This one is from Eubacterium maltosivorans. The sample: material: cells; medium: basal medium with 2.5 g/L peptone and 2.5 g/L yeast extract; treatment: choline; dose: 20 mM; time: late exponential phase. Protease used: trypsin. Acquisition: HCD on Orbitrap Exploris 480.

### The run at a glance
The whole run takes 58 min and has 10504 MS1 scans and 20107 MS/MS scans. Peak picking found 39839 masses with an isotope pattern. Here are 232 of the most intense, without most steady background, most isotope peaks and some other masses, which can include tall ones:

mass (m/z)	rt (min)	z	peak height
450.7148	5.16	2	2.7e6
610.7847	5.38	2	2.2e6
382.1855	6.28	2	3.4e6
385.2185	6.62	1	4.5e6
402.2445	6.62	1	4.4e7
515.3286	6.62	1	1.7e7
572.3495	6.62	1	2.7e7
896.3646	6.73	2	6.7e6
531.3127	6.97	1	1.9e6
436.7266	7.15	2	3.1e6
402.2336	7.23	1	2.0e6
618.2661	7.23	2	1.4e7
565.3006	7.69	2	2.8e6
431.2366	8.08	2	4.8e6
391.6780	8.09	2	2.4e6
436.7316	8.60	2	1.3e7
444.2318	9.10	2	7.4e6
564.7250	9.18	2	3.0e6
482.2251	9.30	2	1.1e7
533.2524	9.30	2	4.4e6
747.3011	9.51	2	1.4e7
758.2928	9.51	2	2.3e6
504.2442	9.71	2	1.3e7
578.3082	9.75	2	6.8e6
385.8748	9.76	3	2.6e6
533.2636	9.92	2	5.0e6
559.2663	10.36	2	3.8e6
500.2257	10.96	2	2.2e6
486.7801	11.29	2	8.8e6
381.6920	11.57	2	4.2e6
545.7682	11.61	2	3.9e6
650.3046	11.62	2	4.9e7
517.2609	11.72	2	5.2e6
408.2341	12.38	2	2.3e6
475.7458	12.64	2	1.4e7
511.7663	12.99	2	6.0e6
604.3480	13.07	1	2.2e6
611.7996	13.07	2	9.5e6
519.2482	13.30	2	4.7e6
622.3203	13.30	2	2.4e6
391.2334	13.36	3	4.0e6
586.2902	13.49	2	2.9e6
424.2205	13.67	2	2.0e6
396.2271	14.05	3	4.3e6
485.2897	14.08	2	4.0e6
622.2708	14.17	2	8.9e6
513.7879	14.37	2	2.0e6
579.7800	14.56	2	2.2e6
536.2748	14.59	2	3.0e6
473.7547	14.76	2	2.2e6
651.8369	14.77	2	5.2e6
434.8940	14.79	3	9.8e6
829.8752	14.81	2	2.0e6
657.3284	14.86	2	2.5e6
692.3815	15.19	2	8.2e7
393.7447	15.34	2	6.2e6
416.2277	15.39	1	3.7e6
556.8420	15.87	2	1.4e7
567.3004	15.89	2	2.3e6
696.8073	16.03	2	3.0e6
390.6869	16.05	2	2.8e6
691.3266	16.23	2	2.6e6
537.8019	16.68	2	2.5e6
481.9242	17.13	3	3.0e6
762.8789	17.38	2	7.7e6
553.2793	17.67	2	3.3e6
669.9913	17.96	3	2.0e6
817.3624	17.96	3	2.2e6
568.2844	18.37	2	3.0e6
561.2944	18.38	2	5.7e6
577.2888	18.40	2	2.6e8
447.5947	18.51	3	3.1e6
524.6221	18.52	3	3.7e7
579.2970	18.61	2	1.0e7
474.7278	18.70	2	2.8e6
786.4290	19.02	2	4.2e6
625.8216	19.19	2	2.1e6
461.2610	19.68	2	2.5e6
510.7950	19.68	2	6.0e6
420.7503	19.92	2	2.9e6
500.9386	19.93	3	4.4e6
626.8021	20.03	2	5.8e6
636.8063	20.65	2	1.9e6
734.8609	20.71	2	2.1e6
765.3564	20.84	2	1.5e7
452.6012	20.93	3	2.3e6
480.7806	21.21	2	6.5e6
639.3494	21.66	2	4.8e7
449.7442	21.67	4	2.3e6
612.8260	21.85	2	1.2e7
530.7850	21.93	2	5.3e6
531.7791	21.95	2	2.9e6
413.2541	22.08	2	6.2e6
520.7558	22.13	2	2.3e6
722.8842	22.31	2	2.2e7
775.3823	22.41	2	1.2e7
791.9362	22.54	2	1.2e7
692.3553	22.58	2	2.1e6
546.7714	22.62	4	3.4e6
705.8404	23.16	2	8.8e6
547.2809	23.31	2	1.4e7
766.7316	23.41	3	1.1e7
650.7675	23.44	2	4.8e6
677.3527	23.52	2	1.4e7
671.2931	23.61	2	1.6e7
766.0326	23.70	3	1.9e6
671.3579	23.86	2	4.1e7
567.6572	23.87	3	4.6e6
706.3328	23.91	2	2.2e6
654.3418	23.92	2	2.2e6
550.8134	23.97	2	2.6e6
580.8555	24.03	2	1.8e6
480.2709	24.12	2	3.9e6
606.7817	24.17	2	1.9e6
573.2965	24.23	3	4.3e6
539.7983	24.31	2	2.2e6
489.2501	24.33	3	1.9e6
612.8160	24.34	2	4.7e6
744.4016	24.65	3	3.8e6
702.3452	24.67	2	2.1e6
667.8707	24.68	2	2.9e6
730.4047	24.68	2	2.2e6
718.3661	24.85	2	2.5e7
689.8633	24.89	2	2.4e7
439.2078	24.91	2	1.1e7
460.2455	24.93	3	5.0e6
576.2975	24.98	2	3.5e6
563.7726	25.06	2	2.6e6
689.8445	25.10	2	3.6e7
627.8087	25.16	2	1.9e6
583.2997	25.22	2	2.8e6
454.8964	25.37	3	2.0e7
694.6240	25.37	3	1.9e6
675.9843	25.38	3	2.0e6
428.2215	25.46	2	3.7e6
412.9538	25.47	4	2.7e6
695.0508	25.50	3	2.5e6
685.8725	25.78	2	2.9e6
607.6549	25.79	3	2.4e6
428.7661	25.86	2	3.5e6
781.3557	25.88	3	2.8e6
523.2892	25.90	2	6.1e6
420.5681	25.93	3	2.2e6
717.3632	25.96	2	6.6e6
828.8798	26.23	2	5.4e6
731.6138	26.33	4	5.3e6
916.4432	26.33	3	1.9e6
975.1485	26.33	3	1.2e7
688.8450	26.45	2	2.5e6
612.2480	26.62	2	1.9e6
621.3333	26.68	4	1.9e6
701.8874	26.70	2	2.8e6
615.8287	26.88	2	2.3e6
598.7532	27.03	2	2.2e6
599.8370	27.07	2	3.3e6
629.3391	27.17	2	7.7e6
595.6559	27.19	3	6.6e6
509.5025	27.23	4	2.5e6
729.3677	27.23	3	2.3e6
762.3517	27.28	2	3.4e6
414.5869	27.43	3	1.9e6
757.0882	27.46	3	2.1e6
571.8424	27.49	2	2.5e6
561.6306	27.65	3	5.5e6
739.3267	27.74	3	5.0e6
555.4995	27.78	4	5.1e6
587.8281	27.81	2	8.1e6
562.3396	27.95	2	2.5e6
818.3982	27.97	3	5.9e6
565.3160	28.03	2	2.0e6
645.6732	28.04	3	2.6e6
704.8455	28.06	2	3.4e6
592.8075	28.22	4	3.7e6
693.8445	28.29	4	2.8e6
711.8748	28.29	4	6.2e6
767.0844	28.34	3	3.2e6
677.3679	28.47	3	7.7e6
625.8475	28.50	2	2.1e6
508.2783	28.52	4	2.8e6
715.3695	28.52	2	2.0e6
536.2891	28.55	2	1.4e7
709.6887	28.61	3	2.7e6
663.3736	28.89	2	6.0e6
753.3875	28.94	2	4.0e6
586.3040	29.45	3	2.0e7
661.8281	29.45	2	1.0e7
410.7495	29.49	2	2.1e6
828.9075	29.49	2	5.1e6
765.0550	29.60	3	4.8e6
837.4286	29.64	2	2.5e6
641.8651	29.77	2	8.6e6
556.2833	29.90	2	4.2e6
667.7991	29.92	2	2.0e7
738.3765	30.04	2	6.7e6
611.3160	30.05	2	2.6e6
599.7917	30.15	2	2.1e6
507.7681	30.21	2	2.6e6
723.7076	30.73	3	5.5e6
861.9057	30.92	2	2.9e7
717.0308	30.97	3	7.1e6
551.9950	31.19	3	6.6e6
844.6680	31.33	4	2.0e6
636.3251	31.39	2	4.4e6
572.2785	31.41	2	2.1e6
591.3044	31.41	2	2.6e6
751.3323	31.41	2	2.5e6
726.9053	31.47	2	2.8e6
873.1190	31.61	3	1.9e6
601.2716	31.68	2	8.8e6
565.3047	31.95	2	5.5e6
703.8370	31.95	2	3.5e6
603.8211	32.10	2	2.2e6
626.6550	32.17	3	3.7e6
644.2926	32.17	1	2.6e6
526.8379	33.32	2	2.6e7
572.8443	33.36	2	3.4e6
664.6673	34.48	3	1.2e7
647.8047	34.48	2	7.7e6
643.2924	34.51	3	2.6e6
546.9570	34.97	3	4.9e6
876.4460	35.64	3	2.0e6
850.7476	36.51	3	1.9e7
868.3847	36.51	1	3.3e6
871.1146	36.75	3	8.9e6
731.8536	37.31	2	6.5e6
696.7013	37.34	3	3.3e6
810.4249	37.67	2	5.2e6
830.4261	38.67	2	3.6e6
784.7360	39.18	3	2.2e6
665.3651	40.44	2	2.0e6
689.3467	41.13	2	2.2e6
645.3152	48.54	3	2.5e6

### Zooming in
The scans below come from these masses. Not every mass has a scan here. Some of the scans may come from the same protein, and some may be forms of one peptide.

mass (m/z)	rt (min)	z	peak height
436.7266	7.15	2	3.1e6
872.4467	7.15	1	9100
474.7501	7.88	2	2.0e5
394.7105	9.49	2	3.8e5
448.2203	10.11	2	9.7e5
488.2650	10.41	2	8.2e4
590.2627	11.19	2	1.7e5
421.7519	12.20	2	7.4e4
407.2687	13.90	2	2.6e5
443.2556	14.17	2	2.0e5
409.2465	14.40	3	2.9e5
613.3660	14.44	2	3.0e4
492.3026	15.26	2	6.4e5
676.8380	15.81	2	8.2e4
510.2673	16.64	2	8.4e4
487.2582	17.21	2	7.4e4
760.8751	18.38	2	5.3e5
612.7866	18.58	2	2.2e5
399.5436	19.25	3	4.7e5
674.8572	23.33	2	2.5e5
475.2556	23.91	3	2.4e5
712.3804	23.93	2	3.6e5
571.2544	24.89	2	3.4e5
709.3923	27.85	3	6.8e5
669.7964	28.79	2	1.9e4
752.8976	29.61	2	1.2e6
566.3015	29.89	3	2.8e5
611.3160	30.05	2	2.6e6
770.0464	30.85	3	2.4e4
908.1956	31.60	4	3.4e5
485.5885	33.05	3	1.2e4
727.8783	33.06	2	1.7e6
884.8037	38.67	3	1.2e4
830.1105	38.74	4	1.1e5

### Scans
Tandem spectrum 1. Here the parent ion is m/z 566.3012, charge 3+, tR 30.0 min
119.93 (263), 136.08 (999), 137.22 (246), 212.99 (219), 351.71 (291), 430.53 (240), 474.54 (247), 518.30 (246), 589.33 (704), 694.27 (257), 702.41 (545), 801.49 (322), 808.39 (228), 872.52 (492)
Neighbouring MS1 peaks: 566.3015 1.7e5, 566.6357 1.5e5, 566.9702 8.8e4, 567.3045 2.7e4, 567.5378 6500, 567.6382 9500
Marked peaks: 518.30 -> y4, 589.33 -> y5 +A, 702.41 -> y6 +L, 351.71 -> y6++, 801.49 -> y7 +V, 872.52 -> y8 +A, 694.27 -> b6-H2O, 136.08 -> immonium Y
Matches:
1. QAYGEYLAVLAEKNK, 90%

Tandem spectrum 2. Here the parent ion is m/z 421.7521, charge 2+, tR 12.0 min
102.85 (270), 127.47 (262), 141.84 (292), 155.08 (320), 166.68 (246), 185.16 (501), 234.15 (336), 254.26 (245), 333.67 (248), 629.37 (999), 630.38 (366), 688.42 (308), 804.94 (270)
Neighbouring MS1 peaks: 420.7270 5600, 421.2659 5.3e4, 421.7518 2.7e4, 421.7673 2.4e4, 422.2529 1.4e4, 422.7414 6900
Marked peaks: 234.15 -> y2 +SK, 688.42 -> y6, 155.08 -> b2 +GP
Matches:
1. GPVLIESK, 90%

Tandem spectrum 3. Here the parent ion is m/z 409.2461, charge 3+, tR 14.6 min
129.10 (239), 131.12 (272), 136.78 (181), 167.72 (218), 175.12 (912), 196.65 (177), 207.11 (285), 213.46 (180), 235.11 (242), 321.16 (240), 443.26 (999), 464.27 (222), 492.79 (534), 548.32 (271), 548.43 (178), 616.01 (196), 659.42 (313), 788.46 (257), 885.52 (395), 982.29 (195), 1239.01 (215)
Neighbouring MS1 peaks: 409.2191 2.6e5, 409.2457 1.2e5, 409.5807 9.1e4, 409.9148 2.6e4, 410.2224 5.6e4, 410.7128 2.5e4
Marked peaks: 175.12 -> y1 +R, 659.42 -> y5, 788.46 -> y6 +E, 885.52 -> y7 +P, 443.26 -> y7++, 492.79 -> y8++ +V, 548.32 -> y9-NH3++
Matches:
1. LQVPEKDIKR, 99%

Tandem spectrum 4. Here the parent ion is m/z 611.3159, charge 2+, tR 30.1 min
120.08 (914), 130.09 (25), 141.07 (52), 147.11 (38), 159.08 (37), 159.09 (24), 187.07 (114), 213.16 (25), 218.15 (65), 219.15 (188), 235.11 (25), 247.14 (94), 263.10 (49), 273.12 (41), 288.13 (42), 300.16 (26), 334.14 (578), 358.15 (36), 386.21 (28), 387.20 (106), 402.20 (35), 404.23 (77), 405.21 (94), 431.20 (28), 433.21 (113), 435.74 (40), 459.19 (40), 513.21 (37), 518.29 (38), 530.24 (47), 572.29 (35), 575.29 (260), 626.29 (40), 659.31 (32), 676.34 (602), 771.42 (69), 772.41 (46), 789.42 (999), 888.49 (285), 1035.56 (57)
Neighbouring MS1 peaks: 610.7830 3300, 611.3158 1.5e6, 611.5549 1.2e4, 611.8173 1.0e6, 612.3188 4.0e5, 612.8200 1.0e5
Marked peaks: 147.11 -> y1 +K, 218.15 -> y2 +A, 404.23 -> y3 +W, 575.29 -> y5 +GN, 676.34 -> y6 +T, 789.42 -> y7 +L, 888.49 -> y8 +V, 1035.56 -> y9 +F, 518.29 -> y9++, 187.07 -> b2 +AD, 334.14 -> b3 +F, 433.21 -> b4 +V, 130.09 -> y1-NH3, 387.20 -> y3-NH3, 659.31 -> y6-NH3, 771.42 -> y7-H2O, 386.21 -> y7-H2O++, 435.74 -> y8-H2O++, 159.08 -> a2, 405.21 -> a4, 213.16 -> int. VL, 219.15 -> int. FV-CO, 235.11 -> int. DF-CO, 247.14 -> int. FV, 263.10 -> int. DF, 273.12 -> int. TGN, 358.15 -> int. GNW, 120.08 -> immonium F, 159.09 -> immonium W
Matches:
1. ADFVLTGNWAK, 99%

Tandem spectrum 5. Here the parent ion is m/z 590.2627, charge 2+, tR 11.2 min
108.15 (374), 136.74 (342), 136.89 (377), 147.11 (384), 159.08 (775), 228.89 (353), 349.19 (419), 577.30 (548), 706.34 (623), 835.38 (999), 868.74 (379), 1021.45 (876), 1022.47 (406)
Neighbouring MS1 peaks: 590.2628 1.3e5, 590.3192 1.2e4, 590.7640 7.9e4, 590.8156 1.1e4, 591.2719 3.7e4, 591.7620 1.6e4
Marked peaks: 147.11 -> y1 +K, 349.19 -> y3 +AM, 577.30 -> y5 +VE, 706.34 -> y6 +E, 835.38 -> y7 +E, 1021.45 -> y9 +GE, 159.08 -> b2 +TG
Matches:
1. TGGEEEVEAMK, 99%

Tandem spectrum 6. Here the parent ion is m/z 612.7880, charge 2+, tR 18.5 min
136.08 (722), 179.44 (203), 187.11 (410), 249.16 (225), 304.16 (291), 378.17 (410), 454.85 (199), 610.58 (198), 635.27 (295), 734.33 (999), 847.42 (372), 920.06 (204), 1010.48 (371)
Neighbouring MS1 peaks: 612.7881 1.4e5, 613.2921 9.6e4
Marked peaks: 304.16 -> y2 +ER, 635.27 -> y5 +DTD, 734.33 -> y6 +V, 847.42 -> y7 +I, 1010.48 -> y8 +Y, 378.17 -> b3 +DVY, 187.11 -> a2, 136.08 -> immonium Y
Matches:
1. DVYIVDTDER, 99%

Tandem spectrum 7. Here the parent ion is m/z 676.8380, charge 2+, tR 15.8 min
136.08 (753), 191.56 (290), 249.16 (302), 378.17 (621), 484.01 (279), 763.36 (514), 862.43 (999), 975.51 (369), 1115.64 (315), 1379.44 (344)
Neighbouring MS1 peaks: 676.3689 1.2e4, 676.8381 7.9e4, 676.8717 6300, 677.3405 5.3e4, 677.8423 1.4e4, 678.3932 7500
Relative to scan 6, this peptide measures about 128.10 Da heavier. Shared peaks include that scan's b3. Shifted by that mass: scan 6's y5 to 763.36 (y6 here), y6 to 862.43 (y7 here), y7 to 975.51 (y8 here).
Marked peaks: 763.36 -> y6, 862.43 -> y7 +V, 975.51 -> y8 +I, 378.17 -> b3 +DVY, 136.08 -> immonium Y
Matches:
1. DVYIVDTDERK, 90%

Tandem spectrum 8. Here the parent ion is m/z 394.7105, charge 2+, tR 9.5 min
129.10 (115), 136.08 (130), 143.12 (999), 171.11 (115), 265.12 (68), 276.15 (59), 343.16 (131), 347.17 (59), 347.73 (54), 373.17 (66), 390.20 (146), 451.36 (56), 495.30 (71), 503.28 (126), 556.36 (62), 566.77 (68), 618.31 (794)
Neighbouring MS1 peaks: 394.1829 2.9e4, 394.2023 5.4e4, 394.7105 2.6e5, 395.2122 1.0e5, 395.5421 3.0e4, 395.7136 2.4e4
Marked peaks: 276.15 -> y2 +EK, 390.20 -> y3 +N, 503.28 -> y4 +I, 618.31 -> y5 +D, 171.11 -> b2 +GI, 129.10 -> y1-H2O, 373.17 -> y3-NH3, 143.12 -> a2, 343.16 -> int. DIN
Matches:
1. GIDINEK, 99%

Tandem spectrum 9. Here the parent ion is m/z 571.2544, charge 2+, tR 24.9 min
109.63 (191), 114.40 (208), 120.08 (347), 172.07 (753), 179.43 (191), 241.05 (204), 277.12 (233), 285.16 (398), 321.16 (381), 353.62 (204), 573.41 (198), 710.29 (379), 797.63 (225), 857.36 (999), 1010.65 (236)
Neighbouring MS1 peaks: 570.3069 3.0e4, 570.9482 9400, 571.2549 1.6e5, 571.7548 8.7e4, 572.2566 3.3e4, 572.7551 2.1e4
Marked peaks: 321.16 -> y2 +C[+71.0371]K, 710.29 -> y5 +EEM, 857.36 -> y6 +F, 172.07 -> b2 +NG, 285.16 -> b3 +I, 277.12 -> int. FE, 120.08 -> immonium F
Matches:
1. NGIFEEMC[+71.0371]K, 75%

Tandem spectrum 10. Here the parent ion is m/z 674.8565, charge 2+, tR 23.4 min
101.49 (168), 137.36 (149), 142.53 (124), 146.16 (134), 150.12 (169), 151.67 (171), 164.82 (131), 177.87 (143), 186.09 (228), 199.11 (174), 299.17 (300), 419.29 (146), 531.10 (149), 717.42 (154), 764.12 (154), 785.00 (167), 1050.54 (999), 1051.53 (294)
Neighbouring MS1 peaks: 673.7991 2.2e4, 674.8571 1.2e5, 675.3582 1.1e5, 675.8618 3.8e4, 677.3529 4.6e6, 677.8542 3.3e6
Marked peaks: 1050.54 -> y9, 186.09 -> b2 +QG, 299.17 -> b3 +I
Matches:
1. QGIPTSVLYNEK, 60%

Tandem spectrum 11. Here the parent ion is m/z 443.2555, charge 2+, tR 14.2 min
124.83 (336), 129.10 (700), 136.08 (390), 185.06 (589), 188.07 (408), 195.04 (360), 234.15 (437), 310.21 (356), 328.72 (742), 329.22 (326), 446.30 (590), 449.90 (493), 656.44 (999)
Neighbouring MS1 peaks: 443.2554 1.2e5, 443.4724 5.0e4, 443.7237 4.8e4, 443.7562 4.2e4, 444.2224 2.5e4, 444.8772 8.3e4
Marked peaks: 234.15 -> y2 +SK, 446.30 -> y4 +VL, 656.44 -> y6 +PI, 328.72 -> y6++, 129.10 -> y1-H2O, 329.22 -> y3-H2O, 310.21 -> int. PIV
Matches:
1. DNPIVLSK, 90%

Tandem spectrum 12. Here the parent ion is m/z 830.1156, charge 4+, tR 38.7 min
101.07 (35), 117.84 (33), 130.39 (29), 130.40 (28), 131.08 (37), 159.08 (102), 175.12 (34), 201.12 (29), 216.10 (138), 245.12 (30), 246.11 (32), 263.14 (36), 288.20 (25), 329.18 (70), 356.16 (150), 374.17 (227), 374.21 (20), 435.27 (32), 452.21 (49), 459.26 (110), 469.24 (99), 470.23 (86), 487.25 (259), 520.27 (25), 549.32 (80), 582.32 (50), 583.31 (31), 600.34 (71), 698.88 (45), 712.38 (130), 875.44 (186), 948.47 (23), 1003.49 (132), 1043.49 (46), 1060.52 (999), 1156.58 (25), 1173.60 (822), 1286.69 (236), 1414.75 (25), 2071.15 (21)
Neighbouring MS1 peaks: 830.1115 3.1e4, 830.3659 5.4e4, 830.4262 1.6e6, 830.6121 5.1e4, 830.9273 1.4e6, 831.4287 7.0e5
Marked peaks: -
Matches: no peptide assigned
Part of the spectrum fits: SASQIIGQYYNFLR, 2+, precursor 830.43. Ions: 159.08 -> b2, 175.12 -> y1, 246.11 -> b3, 288.20 -> y2, 374.17 -> b4, 435.27 -> y3, 487.25 -> b5, 549.32 -> y4, 600.34 -> b6, 712.38 -> y5, 875.44 -> y6, 948.47 -> b9, 1003.49 -> y7, 1060.52 -> y8, 1173.60 -> y9, 1286.69 -> y10, 1414.75 -> y11

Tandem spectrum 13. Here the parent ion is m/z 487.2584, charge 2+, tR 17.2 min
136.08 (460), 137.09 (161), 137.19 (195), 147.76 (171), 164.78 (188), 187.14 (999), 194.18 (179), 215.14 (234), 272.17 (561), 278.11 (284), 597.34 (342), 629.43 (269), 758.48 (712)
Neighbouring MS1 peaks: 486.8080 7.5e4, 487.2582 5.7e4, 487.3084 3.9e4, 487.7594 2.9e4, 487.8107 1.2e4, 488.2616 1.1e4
Marked peaks: 272.17 -> y2 +PR, 597.34 -> y5 +PID, 278.11 -> b3 +GGY, 136.08 -> immonium Y
Matches:
1. GGYVPIDPR, 90%

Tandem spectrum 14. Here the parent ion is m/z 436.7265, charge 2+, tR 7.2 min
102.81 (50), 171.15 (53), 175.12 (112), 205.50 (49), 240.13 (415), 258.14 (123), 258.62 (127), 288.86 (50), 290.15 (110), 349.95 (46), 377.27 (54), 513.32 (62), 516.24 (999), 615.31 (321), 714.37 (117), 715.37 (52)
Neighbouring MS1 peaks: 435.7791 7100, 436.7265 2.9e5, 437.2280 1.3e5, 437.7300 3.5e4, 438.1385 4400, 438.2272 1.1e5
Marked peaks: 175.12 -> y1 +R, 290.15 -> y2 +D, 516.24 -> y4 +PE, 258.62 -> y4++, 615.31 -> y5 +V, 714.37 -> y6 +V, 258.14 -> b3 +GTV, 240.13 -> b3-H2O
Matches:
1. GTVVPEDR, 99%

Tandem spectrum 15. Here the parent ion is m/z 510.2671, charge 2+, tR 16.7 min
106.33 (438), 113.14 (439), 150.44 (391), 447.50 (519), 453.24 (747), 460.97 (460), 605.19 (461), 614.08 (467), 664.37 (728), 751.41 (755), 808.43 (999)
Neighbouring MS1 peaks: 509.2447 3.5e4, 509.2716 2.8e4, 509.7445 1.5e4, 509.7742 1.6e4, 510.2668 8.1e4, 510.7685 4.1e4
Marked peaks: 664.37 -> y5, 751.41 -> y6 +S, 808.43 -> y7 +G, 453.24 -> y8++ +P
Matches:
1. GGPGSVYNLR, 90%

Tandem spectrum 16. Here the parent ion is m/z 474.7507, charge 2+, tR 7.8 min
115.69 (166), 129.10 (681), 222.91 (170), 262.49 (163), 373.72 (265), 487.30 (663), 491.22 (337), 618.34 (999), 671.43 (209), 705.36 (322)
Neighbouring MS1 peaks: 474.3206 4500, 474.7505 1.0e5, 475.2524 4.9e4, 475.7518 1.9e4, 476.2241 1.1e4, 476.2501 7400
Marked peaks: 618.34 -> y5, 705.36 -> y6 +S
Matches:
1. KDSVWSAR, 90%

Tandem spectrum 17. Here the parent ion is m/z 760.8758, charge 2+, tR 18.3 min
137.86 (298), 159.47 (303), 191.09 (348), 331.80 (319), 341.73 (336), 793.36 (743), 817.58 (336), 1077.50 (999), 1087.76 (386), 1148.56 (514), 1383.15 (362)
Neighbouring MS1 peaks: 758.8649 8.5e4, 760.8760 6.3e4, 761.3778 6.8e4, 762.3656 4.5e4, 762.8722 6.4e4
Marked peaks: 793.36 -> y8, 1077.50 -> y11 +GNI, 1148.56 -> y12 +A
Matches:
1. SATIAGNISTNAGGMR, 60%

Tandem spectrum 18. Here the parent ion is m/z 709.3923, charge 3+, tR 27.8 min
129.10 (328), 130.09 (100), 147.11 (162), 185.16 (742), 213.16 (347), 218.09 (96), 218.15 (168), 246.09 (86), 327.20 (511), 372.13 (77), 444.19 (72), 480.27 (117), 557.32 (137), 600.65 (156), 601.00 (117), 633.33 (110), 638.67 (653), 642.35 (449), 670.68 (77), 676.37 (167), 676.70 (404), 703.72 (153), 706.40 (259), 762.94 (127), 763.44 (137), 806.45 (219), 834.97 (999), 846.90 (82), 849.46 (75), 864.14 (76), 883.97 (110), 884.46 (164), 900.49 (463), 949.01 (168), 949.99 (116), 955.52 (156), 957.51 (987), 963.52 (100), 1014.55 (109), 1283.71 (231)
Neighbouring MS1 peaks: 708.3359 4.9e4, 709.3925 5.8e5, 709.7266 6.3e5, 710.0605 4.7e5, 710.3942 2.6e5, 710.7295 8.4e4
Marked peaks: 147.11 -> y1 +K, 218.15 -> y2 +A, 642.35 -> y12++, 706.40 -> y13++ +K, 762.94 -> y14++ +I, 806.45 -> y15++ +S, 834.97 -> y16++ +G, 900.49 -> y17++ +M, 957.51 -> y18++ +N, 638.67 -> y18+++, 676.37 -> y19+++ +L, 213.16 -> b2 +VL, 327.20 -> b3 +N, 883.97 -> b16++, 129.10 -> y1-H2O, 130.09 -> y1-NH3, 949.01 -> y18-NH3++, 185.16 -> a2, 703.72 -> p-NH3+++, 218.09 -> int. NM-CO, 246.09 -> int. NM, 763.44 -> y14++ M+1, 884.46 -> b16++ M+1
Matches:
1. VLNMGSIKPIDREAIEAAAK, 99%

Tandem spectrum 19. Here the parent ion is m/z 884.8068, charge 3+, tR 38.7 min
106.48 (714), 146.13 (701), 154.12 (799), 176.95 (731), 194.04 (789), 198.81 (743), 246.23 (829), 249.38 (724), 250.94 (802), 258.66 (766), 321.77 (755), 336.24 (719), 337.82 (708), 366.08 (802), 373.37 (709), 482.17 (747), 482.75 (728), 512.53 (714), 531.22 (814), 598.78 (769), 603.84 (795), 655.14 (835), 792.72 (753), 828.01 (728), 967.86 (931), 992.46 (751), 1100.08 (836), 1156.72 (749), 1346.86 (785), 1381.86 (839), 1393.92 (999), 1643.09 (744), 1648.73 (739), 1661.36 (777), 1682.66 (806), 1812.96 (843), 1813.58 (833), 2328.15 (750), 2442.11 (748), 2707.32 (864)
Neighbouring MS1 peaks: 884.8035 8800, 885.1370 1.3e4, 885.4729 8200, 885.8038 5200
Marked peaks: -
Matches: unidentified

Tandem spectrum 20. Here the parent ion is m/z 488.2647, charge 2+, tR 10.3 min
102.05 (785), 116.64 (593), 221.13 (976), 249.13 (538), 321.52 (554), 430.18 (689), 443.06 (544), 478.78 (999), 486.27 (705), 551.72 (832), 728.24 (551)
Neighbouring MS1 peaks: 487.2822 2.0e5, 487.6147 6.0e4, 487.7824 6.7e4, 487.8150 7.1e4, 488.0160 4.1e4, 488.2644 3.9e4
Marked peaks: 486.27 -> y4, 249.13 -> b2 +TF, 221.13 -> a2
Matches:
1. TFIQPNQK, 45%

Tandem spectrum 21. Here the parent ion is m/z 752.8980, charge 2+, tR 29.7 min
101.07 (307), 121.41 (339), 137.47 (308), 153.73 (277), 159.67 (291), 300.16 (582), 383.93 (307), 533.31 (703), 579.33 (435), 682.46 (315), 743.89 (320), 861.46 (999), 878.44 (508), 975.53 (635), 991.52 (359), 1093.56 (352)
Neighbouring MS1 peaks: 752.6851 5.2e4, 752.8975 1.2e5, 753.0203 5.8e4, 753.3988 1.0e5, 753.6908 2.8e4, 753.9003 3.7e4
Marked peaks: 533.31 -> y5, 878.44 -> y8 +DET, 991.52 -> y9 +L, 300.16 -> b3 +IGE, 743.89 -> p-H2O++
Matches:
1. IGELTLDETPAAFK, 90%

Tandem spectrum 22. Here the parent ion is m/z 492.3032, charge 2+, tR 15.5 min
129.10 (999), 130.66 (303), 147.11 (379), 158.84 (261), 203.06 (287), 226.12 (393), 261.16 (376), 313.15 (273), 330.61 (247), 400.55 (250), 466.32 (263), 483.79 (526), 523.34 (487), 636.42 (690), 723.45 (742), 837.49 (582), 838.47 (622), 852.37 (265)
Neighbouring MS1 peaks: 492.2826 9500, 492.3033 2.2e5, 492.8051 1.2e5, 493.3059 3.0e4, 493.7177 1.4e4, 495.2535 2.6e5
Marked peaks: 147.11 -> y1 +K, 261.16 -> y2 +N, 466.32 -> b4, 523.34 -> b5 +G, 636.42 -> b6 +L, 723.45 -> b7 +S, 837.49 -> b8 +N, 129.10 -> y1-H2O, 483.79 -> p-NH3++
Matches:
1. RVPLGLSNK, 99%

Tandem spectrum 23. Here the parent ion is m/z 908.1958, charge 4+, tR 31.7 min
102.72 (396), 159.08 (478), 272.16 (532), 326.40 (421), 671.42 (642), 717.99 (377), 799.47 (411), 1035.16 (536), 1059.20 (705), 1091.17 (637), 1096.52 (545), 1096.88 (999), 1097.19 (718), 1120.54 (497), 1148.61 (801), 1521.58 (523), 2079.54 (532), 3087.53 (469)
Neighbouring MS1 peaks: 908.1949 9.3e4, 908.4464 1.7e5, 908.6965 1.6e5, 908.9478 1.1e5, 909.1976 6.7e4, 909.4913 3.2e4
Marked peaks: 671.42 -> y6, 799.47 -> y7 +Q, 1148.61 -> y10 +YAD, 1096.52 -> y28+++, 159.08 -> b2 +SA, 272.16 -> b3 +L
Matches:
1. SALANAENNHNMDPEKLYIDQIYADQGPTLKR, 60%

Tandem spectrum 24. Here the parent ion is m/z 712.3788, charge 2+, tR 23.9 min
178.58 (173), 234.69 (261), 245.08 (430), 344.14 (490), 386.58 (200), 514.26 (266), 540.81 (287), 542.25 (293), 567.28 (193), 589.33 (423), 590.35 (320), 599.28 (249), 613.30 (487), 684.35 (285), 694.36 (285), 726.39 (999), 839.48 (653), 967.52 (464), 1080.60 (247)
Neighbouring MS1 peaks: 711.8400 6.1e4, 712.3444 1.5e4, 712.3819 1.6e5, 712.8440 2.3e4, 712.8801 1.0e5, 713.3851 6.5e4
Marked peaks: 589.33 -> y5, 726.39 -> y6 +H, 839.48 -> y7 +I, 967.52 -> y8 +Q, 1080.60 -> y9 +L, 540.81 -> y9++, 590.35 -> y10++ +V, 245.08 -> b2 +ED, 344.14 -> b3 +V, 567.28 -> b5-H2O
Matches:
1. EDVLQIHEATLR, 99%

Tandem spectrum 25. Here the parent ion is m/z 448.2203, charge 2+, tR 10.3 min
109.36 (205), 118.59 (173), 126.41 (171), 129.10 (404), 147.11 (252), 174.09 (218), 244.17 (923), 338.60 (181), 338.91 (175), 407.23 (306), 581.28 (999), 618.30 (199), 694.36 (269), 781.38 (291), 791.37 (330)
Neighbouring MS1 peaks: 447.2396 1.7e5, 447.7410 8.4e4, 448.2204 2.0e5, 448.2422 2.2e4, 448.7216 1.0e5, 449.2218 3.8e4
Marked peaks: 147.11 -> y1 +K, 244.17 -> y2 +P, 407.23 -> y3 +Y, 581.28 -> y4 +C[+71.0371], 694.36 -> y5 +I, 781.38 -> y6 +S, 129.10 -> y1-H2O, 174.09 -> a2
Matches:
1. NSIC[+71.0371]YPK, 90%

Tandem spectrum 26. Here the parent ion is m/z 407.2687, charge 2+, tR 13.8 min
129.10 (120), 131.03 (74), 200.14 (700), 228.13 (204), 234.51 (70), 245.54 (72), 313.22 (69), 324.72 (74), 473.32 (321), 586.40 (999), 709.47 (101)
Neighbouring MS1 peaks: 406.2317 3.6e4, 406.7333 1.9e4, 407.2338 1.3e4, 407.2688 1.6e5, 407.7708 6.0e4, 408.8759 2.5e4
Marked peaks: 473.32 -> y4, 586.40 -> y5 +L, 228.13 -> b2 +NI, 200.14 -> a2, 313.22 -> a3
Matches:
1. NILAVKR, 90%

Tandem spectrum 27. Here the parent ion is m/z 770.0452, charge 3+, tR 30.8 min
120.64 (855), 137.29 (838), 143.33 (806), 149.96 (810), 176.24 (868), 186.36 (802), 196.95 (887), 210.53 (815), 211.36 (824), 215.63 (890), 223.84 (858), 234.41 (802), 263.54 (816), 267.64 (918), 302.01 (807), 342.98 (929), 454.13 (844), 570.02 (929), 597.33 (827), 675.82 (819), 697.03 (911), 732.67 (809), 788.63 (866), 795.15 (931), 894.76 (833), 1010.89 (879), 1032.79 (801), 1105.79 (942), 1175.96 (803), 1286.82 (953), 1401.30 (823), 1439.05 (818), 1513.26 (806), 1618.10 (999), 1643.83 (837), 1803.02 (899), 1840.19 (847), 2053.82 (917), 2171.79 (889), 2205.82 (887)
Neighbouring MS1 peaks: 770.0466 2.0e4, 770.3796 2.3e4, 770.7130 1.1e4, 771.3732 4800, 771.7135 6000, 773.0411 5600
Marked peaks: -
Matches: not identified

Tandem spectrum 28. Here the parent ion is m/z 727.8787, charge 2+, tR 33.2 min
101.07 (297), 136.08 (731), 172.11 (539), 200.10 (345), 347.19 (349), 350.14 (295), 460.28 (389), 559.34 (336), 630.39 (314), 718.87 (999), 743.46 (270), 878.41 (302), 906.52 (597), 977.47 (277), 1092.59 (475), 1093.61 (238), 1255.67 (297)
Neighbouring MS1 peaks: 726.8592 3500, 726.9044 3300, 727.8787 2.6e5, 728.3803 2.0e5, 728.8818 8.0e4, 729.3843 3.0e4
Against scan 1, the neutral mass is about 242.14 Da lighter. Shifted by that mass: scan 1's y5 to 347.19 (y3 here), y6 to 460.28 (y4 here), y7 to 559.34 (y5 here), y8 to 630.39 (y6 here).
Marked peaks: 347.19 -> y3 +AEK, 460.28 -> y4 +L, 559.34 -> y5 +V, 630.39 -> y6 +A, 743.46 -> y7 +L, 906.52 -> y8 +Y, 1092.59 -> y10 +GE, 1255.67 -> y11 +Y, 200.10 -> b2 +QA, 878.41 -> b8-H2O, 977.47 -> b9-H2O, 101.07 -> a1, 172.11 -> a2, 718.87 -> p-H2O++, 350.14 -> int. YGE, 136.08 -> immonium Y
Matches:
1. QAYGEYLAVLAEK, 99%

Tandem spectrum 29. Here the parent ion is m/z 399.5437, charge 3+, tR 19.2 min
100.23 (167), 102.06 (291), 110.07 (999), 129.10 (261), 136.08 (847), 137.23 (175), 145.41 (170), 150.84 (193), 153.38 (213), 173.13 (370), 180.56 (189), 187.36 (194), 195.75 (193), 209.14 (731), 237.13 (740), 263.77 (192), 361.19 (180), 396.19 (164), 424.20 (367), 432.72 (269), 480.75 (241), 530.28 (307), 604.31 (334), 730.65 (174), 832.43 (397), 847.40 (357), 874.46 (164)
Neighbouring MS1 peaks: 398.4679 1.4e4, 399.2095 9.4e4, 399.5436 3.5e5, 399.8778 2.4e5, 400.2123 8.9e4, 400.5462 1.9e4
Marked peaks: 604.31 -> y4, 847.40 -> y6 +NE, 424.20 -> y6++, 480.75 -> y7++ +L, 530.28 -> y8++ +V, 237.13 -> b2 +HV, 432.72 -> b7++, 129.10 -> y1-H2O, 209.14 -> a2, 102.06 -> immonium E, 110.07 -> immonium H
Matches:
1. HVLNEDRWK, 99%

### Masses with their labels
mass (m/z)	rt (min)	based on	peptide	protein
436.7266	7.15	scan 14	GTVVPEDR	serC
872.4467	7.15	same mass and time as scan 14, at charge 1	GTVVPEDR	serC
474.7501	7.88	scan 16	KDSVWSAR	FAD-binding oxidoreductase (A0A4P9C684)
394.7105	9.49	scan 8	GIDINEK	Trimethylamine methyltransferase (A0A4P9CC87)
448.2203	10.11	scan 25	NSIC[+71.0371]YPK	Transketolase (A0A4P9CAR2)
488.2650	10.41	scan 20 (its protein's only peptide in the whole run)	TFIQPNQK (only a guess)	purF, if the peptide is right (rests on one peptide)
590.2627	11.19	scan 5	TGGEEEVEAMK	5,10-methylenetetrahydrofolate reductase (A0A4P9C970)
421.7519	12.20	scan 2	GPVLIESK	Thiamine pyrophosphate-dependent dehydrogenase E1 component subunit alpha (A0A4V1GLY3)
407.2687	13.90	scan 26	NILAVKR	V-type ATP synthase subunit E (A0A4P9C4W3)
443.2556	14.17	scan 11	DNPIVLSK	glgD
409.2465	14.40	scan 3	LQVPEKDIKR	V-type ATP synthase subunit E (A0A4P9C4W3)
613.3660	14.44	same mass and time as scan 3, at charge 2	LQVPEKDIKR	V-type ATP synthase subunit E (A0A4P9C4W3)
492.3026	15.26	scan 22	RVPLGLSNK	Phosphate propanoyltransferase (A0A4P9CCT2)
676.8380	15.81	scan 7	DVYIVDTDERK	FAD-binding oxidoreductase (A0A4P9C684)
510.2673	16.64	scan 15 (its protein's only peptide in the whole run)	GGPGSVYNLR	Amidohydrolase (A0A4P9CDF5) (rests on one peptide)
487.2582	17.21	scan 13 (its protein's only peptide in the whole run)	GGYVPIDPR	Type 1 glutamine amidotransferase domain-containing protein (A0A4P9CDT0) (rests on one peptide)
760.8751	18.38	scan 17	SATIAGNISTNAGGMR (uncertain)	FAD-binding oxidoreductase (A0A4P9C684), if the peptide is right
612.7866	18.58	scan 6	DVYIVDTDER	FAD-binding oxidoreductase (A0A4P9C684)
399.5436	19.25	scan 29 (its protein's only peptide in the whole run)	HVLNEDRWK	aroD (rests on one peptide)
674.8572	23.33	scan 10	QGIPTSVLYNEK (uncertain)	atpA, if the peptide is right
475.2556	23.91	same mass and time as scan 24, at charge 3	EDVLQIHEATLR	Trimethylamine methyltransferase (A0A4P9CC87)
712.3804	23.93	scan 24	EDVLQIHEATLR	Trimethylamine methyltransferase (A0A4P9CC87)
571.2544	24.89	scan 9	NGIFEEMC[+71.0371]K (uncertain)	5,10-methylenetetrahydrofolate reductase (A0A4P9C970), if the peptide is right
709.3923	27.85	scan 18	VLNMGSIKPIDREAIEAAAK	Transketolase (A0A4P9CAR2)
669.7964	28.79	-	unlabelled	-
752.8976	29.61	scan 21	IGELTLDETPAAFK	V-type ATP synthase subunit E (A0A4P9C4W3)
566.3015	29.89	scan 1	QAYGEYLAVLAEKNK	Transketolase (A0A4P9CAR2)
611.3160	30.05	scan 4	ADFVLTGNWAK	serC
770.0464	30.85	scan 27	unlabelled	-
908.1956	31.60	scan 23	SALANAENNHNMDPEKLYIDQIYADQGPTLKR (uncertain)	rplV, if the peptide is right
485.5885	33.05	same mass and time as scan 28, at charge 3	QAYGEYLAVLAEK	Transketolase (A0A4P9CAR2)
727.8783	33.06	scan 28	QAYGEYLAVLAEK	Transketolase (A0A4P9CAR2)
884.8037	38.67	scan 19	unlabelled	-
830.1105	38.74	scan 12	unlabelled	-

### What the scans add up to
- Scans 1, 18, 25 and 28: 4 peptides of Transketolase (CPZ25_010840, A0A4P9CAR2). These scans cover residues 8-22, 91-97 and 219-238 of its 313 residues.
- Scans 3, 21 and 26: 3 peptides of V-type ATP synthase subunit E (CPZ25_003365, A0A4P9C4W3). These scans cover residues 73-79, 120-129 and 148-161 of its 201 residues.
- Scans 4 and 14: 2 peptides of Phosphoserine aminotransferase (serC, A0A4P9CB50). These scans cover residues 94-104 and 288-295 of its 362 residues.
- Scans 6, 7 and 16: 3 peptides of FAD-binding oxidoreductase (CPZ25_002245, A0A4P9C684). These scans cover residues 311-328 of its 466 residues. Scan 17 may belong here too.
- Scans 8 and 24: 2 peptides of Trimethylamine methyltransferase (CPZ25_014370, A0A4P9CC87). These scans cover residues 11-22 and 383-389 of its 480 residues.